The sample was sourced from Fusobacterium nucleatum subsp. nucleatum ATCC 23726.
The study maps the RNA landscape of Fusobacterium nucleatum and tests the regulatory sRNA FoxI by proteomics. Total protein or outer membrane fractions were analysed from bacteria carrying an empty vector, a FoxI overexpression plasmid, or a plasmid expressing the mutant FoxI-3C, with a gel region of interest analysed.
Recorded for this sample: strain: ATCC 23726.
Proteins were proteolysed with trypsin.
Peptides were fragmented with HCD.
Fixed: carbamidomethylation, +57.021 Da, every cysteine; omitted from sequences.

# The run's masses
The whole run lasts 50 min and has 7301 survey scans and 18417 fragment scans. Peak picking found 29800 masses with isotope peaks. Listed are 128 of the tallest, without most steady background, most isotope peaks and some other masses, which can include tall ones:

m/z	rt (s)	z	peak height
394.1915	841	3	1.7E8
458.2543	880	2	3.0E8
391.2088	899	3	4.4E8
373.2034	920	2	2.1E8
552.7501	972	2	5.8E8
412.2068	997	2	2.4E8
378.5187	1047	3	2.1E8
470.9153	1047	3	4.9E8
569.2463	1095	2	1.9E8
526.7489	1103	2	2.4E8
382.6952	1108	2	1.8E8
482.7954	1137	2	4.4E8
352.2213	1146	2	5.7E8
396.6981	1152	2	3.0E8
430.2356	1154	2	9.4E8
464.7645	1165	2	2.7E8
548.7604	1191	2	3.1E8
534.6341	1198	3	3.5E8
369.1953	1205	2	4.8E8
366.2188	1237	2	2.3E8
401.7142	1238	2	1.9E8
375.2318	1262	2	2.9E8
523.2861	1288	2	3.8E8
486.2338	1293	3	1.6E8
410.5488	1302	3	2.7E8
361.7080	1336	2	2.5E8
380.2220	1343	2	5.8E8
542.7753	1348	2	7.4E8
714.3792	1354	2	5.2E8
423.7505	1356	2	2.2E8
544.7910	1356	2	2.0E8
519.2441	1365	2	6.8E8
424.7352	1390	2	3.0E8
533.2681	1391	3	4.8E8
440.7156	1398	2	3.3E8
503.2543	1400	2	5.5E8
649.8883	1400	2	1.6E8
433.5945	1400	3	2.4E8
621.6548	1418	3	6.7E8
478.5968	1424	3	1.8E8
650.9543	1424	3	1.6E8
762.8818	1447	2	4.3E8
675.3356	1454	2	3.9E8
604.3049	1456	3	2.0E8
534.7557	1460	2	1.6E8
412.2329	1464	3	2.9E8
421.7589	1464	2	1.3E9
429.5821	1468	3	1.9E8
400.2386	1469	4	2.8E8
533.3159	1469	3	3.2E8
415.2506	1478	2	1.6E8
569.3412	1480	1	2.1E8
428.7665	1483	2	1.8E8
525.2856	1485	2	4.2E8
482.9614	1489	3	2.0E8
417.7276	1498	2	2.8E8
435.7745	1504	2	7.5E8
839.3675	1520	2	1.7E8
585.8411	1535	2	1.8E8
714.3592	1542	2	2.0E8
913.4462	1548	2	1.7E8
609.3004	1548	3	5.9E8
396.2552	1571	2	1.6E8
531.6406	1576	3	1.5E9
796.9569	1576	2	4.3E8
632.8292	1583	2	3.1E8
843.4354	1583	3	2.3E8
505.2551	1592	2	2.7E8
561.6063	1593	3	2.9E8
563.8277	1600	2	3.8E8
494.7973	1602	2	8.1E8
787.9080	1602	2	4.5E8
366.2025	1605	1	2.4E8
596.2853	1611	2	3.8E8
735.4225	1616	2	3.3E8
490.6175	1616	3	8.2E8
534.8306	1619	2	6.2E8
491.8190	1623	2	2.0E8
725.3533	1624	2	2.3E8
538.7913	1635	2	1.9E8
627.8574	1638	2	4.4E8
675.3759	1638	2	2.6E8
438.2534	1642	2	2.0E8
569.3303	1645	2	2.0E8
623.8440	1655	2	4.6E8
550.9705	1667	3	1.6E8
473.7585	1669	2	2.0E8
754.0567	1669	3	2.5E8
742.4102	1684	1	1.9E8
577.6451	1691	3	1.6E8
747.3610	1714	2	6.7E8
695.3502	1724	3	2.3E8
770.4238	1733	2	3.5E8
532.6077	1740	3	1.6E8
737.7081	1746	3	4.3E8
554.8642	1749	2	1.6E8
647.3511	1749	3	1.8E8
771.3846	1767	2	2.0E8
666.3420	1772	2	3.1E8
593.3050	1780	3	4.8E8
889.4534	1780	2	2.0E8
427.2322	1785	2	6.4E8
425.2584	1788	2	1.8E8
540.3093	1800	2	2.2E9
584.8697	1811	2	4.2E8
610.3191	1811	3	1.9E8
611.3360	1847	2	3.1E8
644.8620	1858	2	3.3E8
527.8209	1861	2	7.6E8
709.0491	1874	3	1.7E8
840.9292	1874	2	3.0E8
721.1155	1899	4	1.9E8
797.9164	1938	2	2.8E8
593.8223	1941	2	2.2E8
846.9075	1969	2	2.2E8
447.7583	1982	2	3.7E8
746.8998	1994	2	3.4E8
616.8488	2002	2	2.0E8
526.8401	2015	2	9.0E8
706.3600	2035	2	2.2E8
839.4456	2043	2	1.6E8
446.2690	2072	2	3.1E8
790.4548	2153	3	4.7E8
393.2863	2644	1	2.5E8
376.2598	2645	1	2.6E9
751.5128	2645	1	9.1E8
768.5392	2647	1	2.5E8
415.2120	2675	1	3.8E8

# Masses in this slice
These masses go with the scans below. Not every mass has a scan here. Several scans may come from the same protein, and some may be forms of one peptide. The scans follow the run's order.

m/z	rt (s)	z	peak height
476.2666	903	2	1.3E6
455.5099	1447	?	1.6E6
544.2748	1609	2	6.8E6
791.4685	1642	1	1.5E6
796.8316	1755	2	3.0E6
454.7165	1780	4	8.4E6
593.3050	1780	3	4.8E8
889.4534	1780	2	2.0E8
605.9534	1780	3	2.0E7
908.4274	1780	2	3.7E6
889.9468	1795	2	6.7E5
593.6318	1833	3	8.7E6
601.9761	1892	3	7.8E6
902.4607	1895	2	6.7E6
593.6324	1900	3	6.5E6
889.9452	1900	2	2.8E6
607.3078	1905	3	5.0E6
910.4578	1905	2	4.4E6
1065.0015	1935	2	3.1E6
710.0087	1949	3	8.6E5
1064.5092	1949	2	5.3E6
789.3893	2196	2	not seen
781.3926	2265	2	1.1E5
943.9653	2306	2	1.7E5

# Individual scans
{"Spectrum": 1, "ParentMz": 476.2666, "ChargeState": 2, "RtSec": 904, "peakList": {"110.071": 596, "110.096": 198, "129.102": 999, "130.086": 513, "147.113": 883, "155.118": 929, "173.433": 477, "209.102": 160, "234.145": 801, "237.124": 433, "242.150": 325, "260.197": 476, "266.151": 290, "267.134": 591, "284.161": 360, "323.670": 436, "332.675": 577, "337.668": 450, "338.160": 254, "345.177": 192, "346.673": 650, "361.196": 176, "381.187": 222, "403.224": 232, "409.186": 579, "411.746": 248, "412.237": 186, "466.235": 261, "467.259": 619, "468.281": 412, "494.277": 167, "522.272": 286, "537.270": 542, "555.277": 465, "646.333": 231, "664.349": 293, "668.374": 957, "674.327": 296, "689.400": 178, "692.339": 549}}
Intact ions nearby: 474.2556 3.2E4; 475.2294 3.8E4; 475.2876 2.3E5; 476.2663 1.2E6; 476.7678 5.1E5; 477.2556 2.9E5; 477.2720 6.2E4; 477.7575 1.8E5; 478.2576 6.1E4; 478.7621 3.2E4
First choice: [Delta:H(2)C(2)]-EKAEAHIK (good, 90%)
Source protein: Glyceraldehyde-3-phosphate dehydrogenase (gap, D5RAR0)
Ion assignments: 129.102 (y1-H2O+) | 668.374 (y6+) | 147.113 (y1+) | 346.673 (b6++) | 467.259 (precursor-H2O++) | 110.071 (imm H) | 267.134 (b2-NH3+) | 409.186 (AEAH internal) | 692.339 (b6+) | 537.270 (b5-H2O+) | 130.086 (y1-NH3+) | 260.197 (y2+) | 555.277 (b5+) | 337.668 (b6-H2O++) | 284.161 (b2+) | 674.327 (b6-H2O+) | 266.151 (b2-H2O+) | 466.235 (b4-H2O+) | 338.160 (b6-NH3++) | 209.102 (AH internal)

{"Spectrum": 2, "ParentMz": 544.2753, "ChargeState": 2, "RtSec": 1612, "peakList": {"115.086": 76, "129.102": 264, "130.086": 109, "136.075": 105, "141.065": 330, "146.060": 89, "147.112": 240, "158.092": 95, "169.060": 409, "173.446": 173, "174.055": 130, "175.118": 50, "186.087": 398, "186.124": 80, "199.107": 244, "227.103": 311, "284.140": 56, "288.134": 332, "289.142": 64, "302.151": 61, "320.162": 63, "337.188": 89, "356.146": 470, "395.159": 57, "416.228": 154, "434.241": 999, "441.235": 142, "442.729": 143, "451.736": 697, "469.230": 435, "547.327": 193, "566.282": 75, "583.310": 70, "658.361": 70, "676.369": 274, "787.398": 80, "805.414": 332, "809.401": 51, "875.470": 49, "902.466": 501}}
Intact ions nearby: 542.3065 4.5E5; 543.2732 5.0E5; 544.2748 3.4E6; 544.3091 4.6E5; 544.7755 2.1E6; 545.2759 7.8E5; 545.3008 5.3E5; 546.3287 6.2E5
First choice: ANPEELPW[Trp->Kynurenin]K (good, 90%)
Source protein: Glyceraldehyde-3-phosphate dehydrogenase (gap, D5RAR0)
Ion assignments: 434.241 (y3+) | 451.736 (y7++) | 902.466 (y7+) | 356.146 (PEE internal) | 469.230 (PEEL internal) | 169.060 (b2-NH3+) | 186.087 (b2+) | 288.134 (PW[Trp->Kynurenin] internal) | 805.414 (y6+) | 227.103 (PE internal) | 676.369 (y5+) | 129.102 (y1-H2O+) | 199.107 (PE-CO internal) | 147.112 (y1+) | 547.327 (y4+) | 416.228 (y3-H2O+) | 442.729 (y7-H2O++) | 130.086 (y1-NH3+) | 158.092 (a2+) | 337.188 (y2+) | 787.398 (y6-H2O+) | 566.282 (PEELP internal) | 658.361 (y5-H2O+) | 320.162 (y2-NH3+) | 395.159 (b4-NH3+)

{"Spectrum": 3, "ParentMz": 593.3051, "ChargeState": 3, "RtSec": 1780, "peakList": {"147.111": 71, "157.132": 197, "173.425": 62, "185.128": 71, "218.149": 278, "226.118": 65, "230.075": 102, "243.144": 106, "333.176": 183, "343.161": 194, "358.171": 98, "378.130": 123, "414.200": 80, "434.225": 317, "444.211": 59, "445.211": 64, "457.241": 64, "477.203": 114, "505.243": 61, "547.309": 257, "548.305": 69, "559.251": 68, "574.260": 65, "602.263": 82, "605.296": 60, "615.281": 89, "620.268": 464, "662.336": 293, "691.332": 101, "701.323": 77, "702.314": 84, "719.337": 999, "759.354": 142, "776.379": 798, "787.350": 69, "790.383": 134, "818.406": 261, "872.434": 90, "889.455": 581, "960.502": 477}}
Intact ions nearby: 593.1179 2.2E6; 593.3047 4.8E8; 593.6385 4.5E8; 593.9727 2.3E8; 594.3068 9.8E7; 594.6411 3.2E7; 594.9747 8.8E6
First choice: NKDFDVVAINDLTDAK (firm, 99%)
Source protein: Glyceraldehyde-3-phosphate dehydrogenase (gap, D5RAR0)
Ion assignments: 719.337 (b6+) | 776.379 (y7+) | 889.455 (precursor++) | 960.502 (y9+) | 620.268 (b5+) | 434.225 (y4+) | 662.336 (y6+) | 218.149 (y2+) | 818.406 (b7+) | 547.309 (y5+) | 157.132 (AI-CO internal) | 343.161 (IND internal) | 333.176 (y3+) | 759.354 (y7-NH3+) | 378.130 (DFD internal) | 243.144 (b2+) | 230.075 (ND internal) | 358.171 (b3+) | 872.434 (y8-NH3+) | 702.314 (b6-NH3+) | 602.263 (b5-H2O+) | 414.200 (AIND internal) | 701.323 (b6-H2O+) | 185.128 (AI internal) | 147.111 (y1+) | 226.118 (b2-NH3+) | 505.243 (b4+) | 444.211 (NDLT internal)

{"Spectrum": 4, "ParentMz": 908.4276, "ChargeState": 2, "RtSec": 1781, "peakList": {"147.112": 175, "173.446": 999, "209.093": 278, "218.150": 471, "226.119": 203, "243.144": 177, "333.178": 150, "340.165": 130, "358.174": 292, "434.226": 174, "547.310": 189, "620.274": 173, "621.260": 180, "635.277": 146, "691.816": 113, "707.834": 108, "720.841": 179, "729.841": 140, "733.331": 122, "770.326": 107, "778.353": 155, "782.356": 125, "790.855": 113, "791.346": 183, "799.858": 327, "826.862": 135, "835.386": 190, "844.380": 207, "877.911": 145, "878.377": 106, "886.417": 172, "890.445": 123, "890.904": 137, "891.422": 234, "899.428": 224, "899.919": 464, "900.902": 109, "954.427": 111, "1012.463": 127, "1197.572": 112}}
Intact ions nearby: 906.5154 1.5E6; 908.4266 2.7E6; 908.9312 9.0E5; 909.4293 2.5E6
Relative to scan 3, the neutral mass is about 37.95 Da heavier. Recurring here: that scan's b2+, b3+, b5+, y1+, y2+, y3+, y4+ and y5+.
First choice: NKDFDVVAINDLTDAK and a calcium ion in place of two protons (+37.947 Da), position not fixed by the fragments (good, 90%)
Source protein: Glyceraldehyde-3-phosphate dehydrogenase (gap, D5RAR0)
Ion assignments: 218.150 (y2+) | 899.919 (precursor-NH3++) | 799.858 (b14++) | 358.174 (b3+) | 899.428 (precursor-H2O++) | 226.119 (b2-NH3+) | 835.386 (b15++) | 547.310 (y5+) | 791.346 (b14-NH3++) | 720.841 (y13-H2O++) | 243.144 (b2+) | 147.112 (y1+) | 434.226 (y4+) | 620.274 (b5+) | 778.353 (y14-H2O++) | 333.178 (y3+) | 635.277 (b11++) | 729.841 (y13++) | 826.862 (b15-NH3++) | 340.165 (b3-H2O+) | 733.331 (b13-H2O++) | 691.816 (b12++) | 790.855 (b14-H2O++)

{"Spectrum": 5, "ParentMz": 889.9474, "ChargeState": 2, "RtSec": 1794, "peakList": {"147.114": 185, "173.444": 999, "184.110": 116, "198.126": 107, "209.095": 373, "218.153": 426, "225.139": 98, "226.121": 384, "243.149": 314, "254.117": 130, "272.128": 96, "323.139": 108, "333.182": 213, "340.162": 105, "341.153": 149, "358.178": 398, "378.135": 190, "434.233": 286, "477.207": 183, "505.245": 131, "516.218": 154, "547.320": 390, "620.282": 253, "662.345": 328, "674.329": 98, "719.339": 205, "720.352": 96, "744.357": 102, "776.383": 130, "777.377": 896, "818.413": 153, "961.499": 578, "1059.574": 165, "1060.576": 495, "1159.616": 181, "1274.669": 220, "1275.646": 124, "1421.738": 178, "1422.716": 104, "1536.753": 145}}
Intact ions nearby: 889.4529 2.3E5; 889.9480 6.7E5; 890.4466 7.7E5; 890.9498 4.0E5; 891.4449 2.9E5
Against scan 3, this peptide measures about 0.99 Da heavier. The peaks in common include that scan's b6+, b7+, y1+, y2+, y3+, y4+, y5+ and y6+. Shifted by that mass: that scan's y7+ to 777.377, y9+ to 961.499.
First choice: NKDFDVVAIN[Deamidated]DLTDAK (firm, 98%)
Source protein: Glyceraldehyde-3-phosphate dehydrogenase (gap, D5RAR0)
Ion assignments: 777.377 (y7+) | 961.499 (y9+) | 1060.576 (y10+) | 218.153 (y2+) | 358.178 (b3+) | 547.320 (y5+) | 226.121 (b2-NH3+) | 662.345 (y6+) | 243.149 (b2+) | 434.233 (y4+) | 620.282 (b5+) | 1274.669 (y12+) | 333.182 (y3+) | 719.339 (b6+) | 378.135 (DFD internal) | 147.114 (y1+) | 477.207 (DFDV internal) | 1159.616 (y11+) | 1421.738 (y13+) | 818.413 (b7+) | 341.153 (b3-NH3+) | 1536.753 (y14+) | 505.245 (b4+) | 340.162 (b3-H2O+) | 225.139 (b2-H2O+)

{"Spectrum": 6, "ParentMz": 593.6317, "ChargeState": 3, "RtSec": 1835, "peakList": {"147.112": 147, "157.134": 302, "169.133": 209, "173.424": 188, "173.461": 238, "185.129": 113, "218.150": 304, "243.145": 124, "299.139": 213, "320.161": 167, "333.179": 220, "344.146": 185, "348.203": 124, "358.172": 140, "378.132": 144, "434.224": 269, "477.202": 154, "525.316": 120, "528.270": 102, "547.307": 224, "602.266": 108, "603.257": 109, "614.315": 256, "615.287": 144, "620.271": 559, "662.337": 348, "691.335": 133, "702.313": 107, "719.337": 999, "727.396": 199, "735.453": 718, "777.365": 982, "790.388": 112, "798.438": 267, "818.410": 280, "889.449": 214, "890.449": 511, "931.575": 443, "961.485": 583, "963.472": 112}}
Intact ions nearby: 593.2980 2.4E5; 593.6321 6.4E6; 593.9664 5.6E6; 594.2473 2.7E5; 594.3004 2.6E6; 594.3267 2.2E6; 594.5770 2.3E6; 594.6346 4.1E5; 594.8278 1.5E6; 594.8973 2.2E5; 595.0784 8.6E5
Same neutral mass as scan 5, at another charge. The peaks in common include that scan's y1+, y2+, y3+, y4+, y5+, y6+, y7+ and y9+.
First choice: NKDFDVVAIN[Deamidated]DLTDAK (firm, 99%)
Source protein: Glyceraldehyde-3-phosphate dehydrogenase (gap, D5RAR0)
Ion assignments: 719.337 (b6+) | 777.365 (y7+) | 961.485 (y9+) | 620.271 (b5+) | 890.449 (y8+) | 662.337 (y6+) | 218.150 (y2+) | 157.134 (AI-CO internal) | 818.410 (b7+) | 434.224 (y4+) | 547.307 (y5+) | 333.179 (y3+) | 889.449 (b8+) | 344.146 (IN[Deamidated]D internal) | 477.202 (DFDV internal) | 147.112 (y1+) | 378.132 (DFD internal) | 358.172 (b3+) | 243.145 (b2+) | 185.129 (AI internal) | 602.266 (b5-H2O+) | 702.313 (b6-NH3+)

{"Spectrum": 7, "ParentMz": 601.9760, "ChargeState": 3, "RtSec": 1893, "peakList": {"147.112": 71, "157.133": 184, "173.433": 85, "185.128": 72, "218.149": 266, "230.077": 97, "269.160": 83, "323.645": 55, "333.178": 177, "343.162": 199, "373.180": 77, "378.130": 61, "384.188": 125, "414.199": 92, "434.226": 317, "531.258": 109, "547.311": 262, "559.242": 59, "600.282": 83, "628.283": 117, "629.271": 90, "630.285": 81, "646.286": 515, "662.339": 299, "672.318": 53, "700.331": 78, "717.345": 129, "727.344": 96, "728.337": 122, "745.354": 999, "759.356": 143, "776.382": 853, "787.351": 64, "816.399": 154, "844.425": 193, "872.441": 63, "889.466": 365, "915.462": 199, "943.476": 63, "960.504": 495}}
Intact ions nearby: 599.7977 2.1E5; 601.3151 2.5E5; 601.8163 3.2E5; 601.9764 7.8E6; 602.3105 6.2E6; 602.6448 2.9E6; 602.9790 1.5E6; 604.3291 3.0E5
Against scan 3, this peptide measures about 26.01 Da heavier. Shared peaks include scan 3's y1+, y2+, y3+, y4+, y5+, y6+, y7+ and y9+. Shifted by that mass: that scan's b2+ to 269.160, b3+ to 384.188, b4+ to 531.258, b5+ to 646.286, b6+ to 745.354.
First choice: [Delta:H(2)C(2)]-NKDFDVVAINDLTDAK (good, 90%)
Source protein: Glyceraldehyde-3-phosphate dehydrogenase (gap, D5RAR0)
Ion assignments: 745.354 (b6+) | 776.382 (y7+) | 646.286 (b5+) | 960.504 (y9+) | 889.466 (y8+) | 434.226 (y4+) | 662.339 (y6+) | 218.149 (y2+) | 547.311 (y5+) | 343.162 (IND internal) | 915.462 (b8+) | 844.425 (b7+) | 157.133 (AI-CO internal) | 333.178 (y3+) | 759.356 (y7-NH3+) | 384.188 (b3+) | 531.258 (b4+) | 230.077 (ND internal) | 727.344 (b6-H2O+) | 414.199 (b7-NH3++) | 269.160 (b2+) | 373.180 (b6++) | 185.128 (AI internal) | 147.112 (y1+) | 872.441 (y8-NH3+) | 943.476 (y9-NH3+) | 378.130 (DFD internal) | 323.645 (b5++)

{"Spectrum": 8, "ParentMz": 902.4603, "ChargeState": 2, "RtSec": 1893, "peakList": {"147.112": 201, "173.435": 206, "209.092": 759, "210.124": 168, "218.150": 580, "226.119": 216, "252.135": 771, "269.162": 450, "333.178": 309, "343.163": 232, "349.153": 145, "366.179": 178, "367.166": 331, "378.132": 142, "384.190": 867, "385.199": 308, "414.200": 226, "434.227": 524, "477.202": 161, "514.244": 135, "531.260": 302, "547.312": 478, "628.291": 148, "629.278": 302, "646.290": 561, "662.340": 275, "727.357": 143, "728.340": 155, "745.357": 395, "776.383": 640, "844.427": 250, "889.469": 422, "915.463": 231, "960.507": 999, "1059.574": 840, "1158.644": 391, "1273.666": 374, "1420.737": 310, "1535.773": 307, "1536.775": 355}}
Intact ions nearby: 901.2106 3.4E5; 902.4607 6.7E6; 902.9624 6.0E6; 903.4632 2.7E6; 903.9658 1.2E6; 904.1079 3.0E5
Same neutral mass as scan 7, in a different charge state and at about the same time. The peaks in common include that scan's y2+, y3+, y4+, y5+, y6+, y7+, y8+ and y9+.
First choice: [Delta:H(2)C(2)]-NKDFDVVAINDLTDAK (good, 85%) or something unlisted (speculative, 15%)
Source protein: Glyceraldehyde-3-phosphate dehydrogenase (gap, D5RAR0)
Ion assignments: 960.507 (y9+) | 384.190 (b3+) | 1059.574 (y10+) | 252.135 (b2-NH3+) | 776.383 (y7+) | 218.150 (y2+) | 646.290 (b5+) | 434.227 (y4+) | 547.312 (y5+) | 269.162 (b2+) | 889.469 (y8+) | 745.357 (b6+) | 1158.644 (y11+) | 1273.666 (y12+) | 1536.775 (y14+ isotope) | 367.166 (b3-NH3+) | 1420.737 (y13+) | 333.178 (y3+) | 1535.773 (y14+) | 531.260 (b4+) | 662.340 (y6+) | 844.427 (b7+) | 343.163 (IND internal) | 915.463 (b8+) | 414.200 (AIND internal) | 147.112 (y1+) | 366.179 (b3-H2O+) | 477.202 (DFDV internal) | 378.132 (DFD internal)

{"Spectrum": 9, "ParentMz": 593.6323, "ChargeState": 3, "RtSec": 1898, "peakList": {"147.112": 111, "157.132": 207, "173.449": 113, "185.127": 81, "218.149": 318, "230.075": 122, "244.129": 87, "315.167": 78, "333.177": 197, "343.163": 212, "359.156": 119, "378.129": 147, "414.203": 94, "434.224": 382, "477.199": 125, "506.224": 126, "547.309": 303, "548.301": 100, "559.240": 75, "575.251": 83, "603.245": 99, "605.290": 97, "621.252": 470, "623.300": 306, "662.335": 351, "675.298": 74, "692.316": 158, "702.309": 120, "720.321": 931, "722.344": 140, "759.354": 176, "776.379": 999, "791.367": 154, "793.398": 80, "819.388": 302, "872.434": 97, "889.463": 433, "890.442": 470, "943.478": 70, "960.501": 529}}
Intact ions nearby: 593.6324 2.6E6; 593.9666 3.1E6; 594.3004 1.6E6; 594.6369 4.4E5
The same precursor as scan 6. A modification may sit on another residue here, which would move the fragments between the two sites. The peaks in common include that scan's y1+, y2+, y3+, y4+, y5+ and y6+.
First choice: N[Deamidated]KDFDVVAINDLTDAK (firm, 98%)
Source protein: Glyceraldehyde-3-phosphate dehydrogenase (gap, D5RAR0)
Ion assignments: 776.379 (y7+) | 720.321 (b6+) | 960.501 (y9+) | 621.252 (b5+) | 889.463 (y8+) | 434.224 (y4+) | 662.335 (y6+) | 218.149 (y2+) | 547.309 (y5+) | 819.388 (b7+) | 343.163 (IND internal) | 157.132 (AI-CO internal) | 333.177 (y3+) | 759.354 (y7-NH3+) | 378.129 (DFD internal) | 506.224 (b4+) | 477.199 (DFDV internal) | 230.075 (ND internal) | 702.309 (b6-H2O+) | 359.156 (b3+) | 147.112 (y1+) | 603.245 (b5-H2O+) | 872.434 (y8-NH3+) | 244.129 (b2+) | 185.127 (AI internal) | 315.167 (y3-H2O+) | 943.478 (y9-NH3+)

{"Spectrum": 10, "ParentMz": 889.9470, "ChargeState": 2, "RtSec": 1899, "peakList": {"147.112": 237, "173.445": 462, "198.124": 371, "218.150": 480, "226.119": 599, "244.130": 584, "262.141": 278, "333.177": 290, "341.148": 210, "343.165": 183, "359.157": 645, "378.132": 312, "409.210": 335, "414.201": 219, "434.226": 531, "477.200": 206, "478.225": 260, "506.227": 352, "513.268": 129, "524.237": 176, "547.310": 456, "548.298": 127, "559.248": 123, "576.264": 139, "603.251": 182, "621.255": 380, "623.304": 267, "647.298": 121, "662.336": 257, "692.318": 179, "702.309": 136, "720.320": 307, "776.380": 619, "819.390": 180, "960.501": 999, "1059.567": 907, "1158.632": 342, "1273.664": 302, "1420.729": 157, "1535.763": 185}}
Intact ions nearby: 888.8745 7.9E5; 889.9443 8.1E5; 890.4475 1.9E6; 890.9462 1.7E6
Same precursor as scan 5, but 2 min later. A modification may sit on another residue here, which would move the fragments between the two sites. The peaks in common include that scan's y1+, y2+, y3+, y4+, y5+ and y6+.
First choice: N[Deamidated]KDFDVVAINDLTDAK (firm, 98%)
Source protein: Glyceraldehyde-3-phosphate dehydrogenase (gap, D5RAR0)
Ion assignments: 960.501 (y9+) | 1059.567 (y10+) | 359.157 (b3+) | 776.380 (y7+) | 226.119 (b2-H2O+) | 244.130 (b2+) | 434.226 (y4+) | 218.150 (y2+) | 547.310 (y5+) | 621.255 (b5+) | 506.227 (b4+) | 1158.632 (y11+) | 378.132 (DFD internal) | 720.320 (b6+) | 1273.664 (y12+) | 333.177 (y3+) | 662.336 (y6+) | 147.112 (y1+) | 414.201 (AIND internal) | 341.148 (b3-H2O+) | 477.200 (DFDV internal) | 1535.763 (y14+) | 819.390 (b7+) | 1420.729 (y13+) | 702.309 (b6-H2O+)

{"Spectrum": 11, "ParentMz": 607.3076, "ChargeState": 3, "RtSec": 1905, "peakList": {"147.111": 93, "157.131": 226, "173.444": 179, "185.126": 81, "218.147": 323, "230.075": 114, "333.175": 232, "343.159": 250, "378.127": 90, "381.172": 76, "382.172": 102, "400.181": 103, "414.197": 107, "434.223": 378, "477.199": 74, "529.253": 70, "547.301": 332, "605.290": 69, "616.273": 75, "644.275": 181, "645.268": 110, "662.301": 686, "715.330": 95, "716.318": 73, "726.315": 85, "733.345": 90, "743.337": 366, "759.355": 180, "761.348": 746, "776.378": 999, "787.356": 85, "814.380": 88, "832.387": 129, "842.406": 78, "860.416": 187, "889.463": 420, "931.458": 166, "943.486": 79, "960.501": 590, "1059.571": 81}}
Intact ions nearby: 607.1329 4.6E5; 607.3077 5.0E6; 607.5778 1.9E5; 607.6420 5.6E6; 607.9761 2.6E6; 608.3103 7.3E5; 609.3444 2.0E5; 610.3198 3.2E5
Against scan 3, the neutral mass is about 42.01 Da heavier. The peaks in common include that scan's y1+, y2+, y3+, y4+, y5+, y7+ and y9+. Shifted by that mass: scan 3's b3+ to 400.181, b6+ to 761.348, b7+ to 860.416.
First choice: [Acetyl]-NKDFDVVAINDLTDAK (good, 85%) or something unlisted (speculative, 15%)
Source protein: Glyceraldehyde-3-phosphate dehydrogenase (gap, D5RAR0)
Ion assignments: 776.378 (y7+) | 761.348 (b6+) | 960.501 (y9+) | 889.463 (y8+) | 434.223 (y4+) | 743.337 (b6-H2O+) | 547.301 (y5+) | 218.147 (y2+) | 343.159 (IND internal) | 333.175 (y3+) | 860.416 (b7+) | 644.275 (b5-H2O+) | 759.355 (y7-NH3+) | 931.458 (b8+) | 230.075 (ND internal) | 414.197 (AIND internal) | 400.181 (b3+) | 382.172 (b3-H2O+) | 147.111 (y1+) | 378.127 (DFD internal) | 1059.571 (y10+) | 185.126 (AI internal) | 943.486 (y9-NH3+) | 842.406 (b7-H2O+) | 381.172 (b6++) | 477.199 (DFDV internal)

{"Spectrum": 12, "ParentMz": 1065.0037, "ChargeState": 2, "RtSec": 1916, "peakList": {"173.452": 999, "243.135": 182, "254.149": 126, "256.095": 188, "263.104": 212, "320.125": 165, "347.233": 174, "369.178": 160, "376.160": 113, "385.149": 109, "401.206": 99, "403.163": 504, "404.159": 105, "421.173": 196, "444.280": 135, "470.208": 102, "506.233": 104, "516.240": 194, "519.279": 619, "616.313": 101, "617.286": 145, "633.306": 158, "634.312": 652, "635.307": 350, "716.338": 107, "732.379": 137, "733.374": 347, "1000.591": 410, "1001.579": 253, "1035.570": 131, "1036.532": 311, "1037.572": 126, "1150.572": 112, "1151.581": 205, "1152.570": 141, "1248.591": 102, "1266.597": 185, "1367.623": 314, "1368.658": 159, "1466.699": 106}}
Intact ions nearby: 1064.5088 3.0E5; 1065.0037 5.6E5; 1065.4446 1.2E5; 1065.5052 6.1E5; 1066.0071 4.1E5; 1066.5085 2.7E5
First choice: FDGTIEVTDDGFVVN[Deamidated]GDSIK (firm, 99%)
Source protein: Glyceraldehyde-3-phosphate dehydrogenase (gap, D5RAR0)
Ion assignments: 634.312 (y6+) | 519.279 (y5+) | 403.163 (b4-H2O+) | 733.374 (y7+) | 1367.623 (y13+) | 1036.532 (y10+) | 263.104 (b2+) | 421.173 (b4+) | 516.240 (b5-H2O+) | 1266.597 (y12+) | 243.135 (IE internal) | 347.233 (y3+) | 320.125 (b3+) | 617.286 (y6-NH3+) | 716.338 (y7-NH3+) | 1466.699 (y14+) | 1248.591 (y12-H2O+) | 401.206 (GTIE internal)

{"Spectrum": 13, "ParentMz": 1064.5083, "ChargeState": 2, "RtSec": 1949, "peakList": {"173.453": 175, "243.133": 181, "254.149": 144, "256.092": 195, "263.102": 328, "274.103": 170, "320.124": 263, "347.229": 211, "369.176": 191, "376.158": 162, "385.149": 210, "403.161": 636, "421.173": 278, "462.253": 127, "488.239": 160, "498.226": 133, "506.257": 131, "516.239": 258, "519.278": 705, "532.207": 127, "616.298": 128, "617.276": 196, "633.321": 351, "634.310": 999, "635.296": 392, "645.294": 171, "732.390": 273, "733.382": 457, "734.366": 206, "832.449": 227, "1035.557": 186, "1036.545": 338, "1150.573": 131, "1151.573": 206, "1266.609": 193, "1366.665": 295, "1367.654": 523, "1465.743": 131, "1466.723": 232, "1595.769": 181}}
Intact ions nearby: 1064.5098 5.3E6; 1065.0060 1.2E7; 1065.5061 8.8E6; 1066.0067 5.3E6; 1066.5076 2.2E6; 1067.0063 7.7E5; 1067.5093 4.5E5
Against scan 12, this peptide measures about 0.99 Da lighter. Recurring here: scan 12's b2+, b3+, b4+, y3+ and y5+. Moved by the same mass: scan 12's y6+ to 633.321, y7+ to 732.390, y10+ to 1035.557.
First choice: FDGTIEVTDDGFVVNGDSIK (firm, 99%)
Source protein: Glyceraldehyde-3-phosphate dehydrogenase (gap, D5RAR0)
Ion assignments: 519.278 (y5+) | 403.161 (b4-H2O+) | 633.321 (y6+) | 263.102 (b2+) | 1366.665 (y13+) | 421.173 (b4+) | 732.390 (y7+) | 320.124 (b3+) | 516.239 (b5-H2O+) | 347.229 (y3+) | 256.092 (DGT-H2O internal) | 1035.557 (y10+) | 243.133 (IE internal) | 645.294 (b6-H2O+) | 274.103 (DGT internal) | 1150.573 (y11+) | 616.298 (y6-NH3+) | 462.253 (y4+)

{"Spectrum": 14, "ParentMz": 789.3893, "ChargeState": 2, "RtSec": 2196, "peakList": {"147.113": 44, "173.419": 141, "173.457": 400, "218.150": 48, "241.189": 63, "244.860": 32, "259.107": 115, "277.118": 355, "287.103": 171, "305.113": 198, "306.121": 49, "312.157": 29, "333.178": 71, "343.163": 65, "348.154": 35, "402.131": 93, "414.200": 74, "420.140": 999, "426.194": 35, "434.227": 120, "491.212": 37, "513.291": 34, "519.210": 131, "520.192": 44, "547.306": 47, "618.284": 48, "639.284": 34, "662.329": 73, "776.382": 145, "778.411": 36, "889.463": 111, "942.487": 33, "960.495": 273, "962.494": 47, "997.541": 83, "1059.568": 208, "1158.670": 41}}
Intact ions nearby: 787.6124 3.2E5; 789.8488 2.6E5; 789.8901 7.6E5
Against scan 11, this peptide measures about 242.14 Da lighter. The peaks in common include scan 11's y2+, y3+, y4+, y5+, y7+, y8+, y9+ and y10+. Moved by the same mass: that scan's b6+ to 519.210 (b4+ here), b7+ to 618.284 (b5+ here).
First choice: [Acetyl]-DFDVVAINDLTDAK (good, 85%) or something unlisted (speculative, 15%)
Source protein: Glyceraldehyde-3-phosphate dehydrogenase (gap, D5RAR0)
Ion assignments: 420.140 (b3+) | 277.118 (a2+) | 960.495 (y9+) | 1059.568 (y10+) | 305.113 (b2+) | 287.103 (b2-H2O+) | 776.382 (y7+) | 519.210 (b4+) | 434.227 (y4+) | 889.463 (y8+) | 402.131 (b3-H2O+) | 414.200 (AIND internal) | 662.329 (y6+) | 333.178 (y3+) | 343.163 (IND internal) | 618.284 (b5+) | 218.150 (y2+) | 547.306 (y5+) | 147.113 (y1+) | 491.212 (a4+) | 942.487 (y9-H2O+)

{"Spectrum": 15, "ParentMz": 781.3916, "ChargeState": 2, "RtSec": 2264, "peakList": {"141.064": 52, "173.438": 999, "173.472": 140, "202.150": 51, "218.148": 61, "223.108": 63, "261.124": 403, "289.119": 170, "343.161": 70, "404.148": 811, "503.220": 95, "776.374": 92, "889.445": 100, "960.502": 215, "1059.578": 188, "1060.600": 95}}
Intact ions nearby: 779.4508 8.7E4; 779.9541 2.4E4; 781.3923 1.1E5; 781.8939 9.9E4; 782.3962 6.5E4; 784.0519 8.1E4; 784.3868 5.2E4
First choice: [Delta:H(2)C(2)]-DFDVVAINDLTDAK (speculative, 35%) or something unlisted (fair, 65%)
Source protein: Glyceraldehyde-3-phosphate dehydrogenase (gap, D5RAR0), if the peptide is right
Ion assignments: 404.148 (b3+) | 261.124 (a2+) | 960.502 (y9+) | 1059.578 (y10+) | 289.119 (b2+) | 503.220 (b4+) | 776.374 (y7+) | 343.161 (IND internal) | 218.148 (y2+)

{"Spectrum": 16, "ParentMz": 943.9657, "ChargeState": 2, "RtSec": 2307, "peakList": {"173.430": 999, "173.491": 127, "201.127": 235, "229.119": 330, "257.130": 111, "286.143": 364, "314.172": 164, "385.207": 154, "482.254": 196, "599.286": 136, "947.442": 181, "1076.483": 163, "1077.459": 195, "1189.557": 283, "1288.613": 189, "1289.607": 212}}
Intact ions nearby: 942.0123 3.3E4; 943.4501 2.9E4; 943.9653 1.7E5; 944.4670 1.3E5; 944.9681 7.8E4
First choice: DLGVDVVLECTGFFTSK (firm, 99%)
Source protein: Glyceraldehyde-3-phosphate dehydrogenase (gap, D5RAR0)
Ion assignments: 286.143 (b3+) | 229.119 (b2+) | 1189.557 (y10+) | 201.127 (a2+) | 1289.607 (y11+ isotope) | 482.254 (y4+) | 1288.613 (y11+) | 947.442 (y8+) | 314.172 (VDV internal) | 1076.483 (y9+) | 385.207 (b4+)

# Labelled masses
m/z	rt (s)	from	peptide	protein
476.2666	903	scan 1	[Delta:H(2)C(2)]-EKAEAHIK	gap
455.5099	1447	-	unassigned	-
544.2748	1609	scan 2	ANPEELPW[Trp->Kynurenin]K	gap
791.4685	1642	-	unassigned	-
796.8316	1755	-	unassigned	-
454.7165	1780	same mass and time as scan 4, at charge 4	NKDFDVVAINDLTDAK plus a calcium ion in place of two protons (+37.947 Da), site not determined	gap
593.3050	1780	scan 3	NKDFDVVAINDLTDAK	gap
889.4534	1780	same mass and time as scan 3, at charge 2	NKDFDVVAINDLTDAK	gap
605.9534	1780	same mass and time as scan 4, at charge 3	NKDFDVVAINDLTDAK, carrying a calcium ion in place of two protons (+37.947 Da) at an undetermined site	gap
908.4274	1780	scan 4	NKDFDVVAINDLTDAK with a calcium ion in place of two protons (+37.947 Da) (unlocalised)	gap
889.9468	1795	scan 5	NKDFDVVAIN[Deamidated]DLTDAK	gap
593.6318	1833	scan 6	NKDFDVVAIN[Deamidated]DLTDAK	gap
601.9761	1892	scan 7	[Delta:H(2)C(2)]-NKDFDVVAINDLTDAK	gap
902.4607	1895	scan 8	[Delta:H(2)C(2)]-NKDFDVVAINDLTDAK	gap
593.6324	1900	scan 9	N[Deamidated]KDFDVVAINDLTDAK	gap
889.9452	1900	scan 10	N[Deamidated]KDFDVVAINDLTDAK	gap
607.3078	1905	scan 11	[Acetyl]-NKDFDVVAINDLTDAK	gap
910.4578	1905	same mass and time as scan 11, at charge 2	[Acetyl]-NKDFDVVAINDLTDAK	gap
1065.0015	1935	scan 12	FDGTIEVTDDGFVVN[Deamidated]GDSIK	gap
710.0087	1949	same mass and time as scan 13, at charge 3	FDGTIEVTDDGFVVNGDSIK	gap
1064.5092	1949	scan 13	FDGTIEVTDDGFVVNGDSIK	gap
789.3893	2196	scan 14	[Acetyl]-DFDVVAINDLTDAK	gap
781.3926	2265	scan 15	[Delta:H(2)C(2)]-DFDVVAINDLTDAK (only a guess)	gap, if the peptide is right
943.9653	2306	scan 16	DLGVDVVLECTGFFTSK	gap

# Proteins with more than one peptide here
- Scans 1, 2, 3, 4, 5, 6, 7, 8, 9, 10, 11, 12, 13, 14 and 16: 6 peptides of Glyceraldehyde-3-phosphate dehydrogenase (gap, D5RAR0). These scans cover residues 24-39, 54-73 and 78-111 of its 335 residues. Scan 15 may belong here too.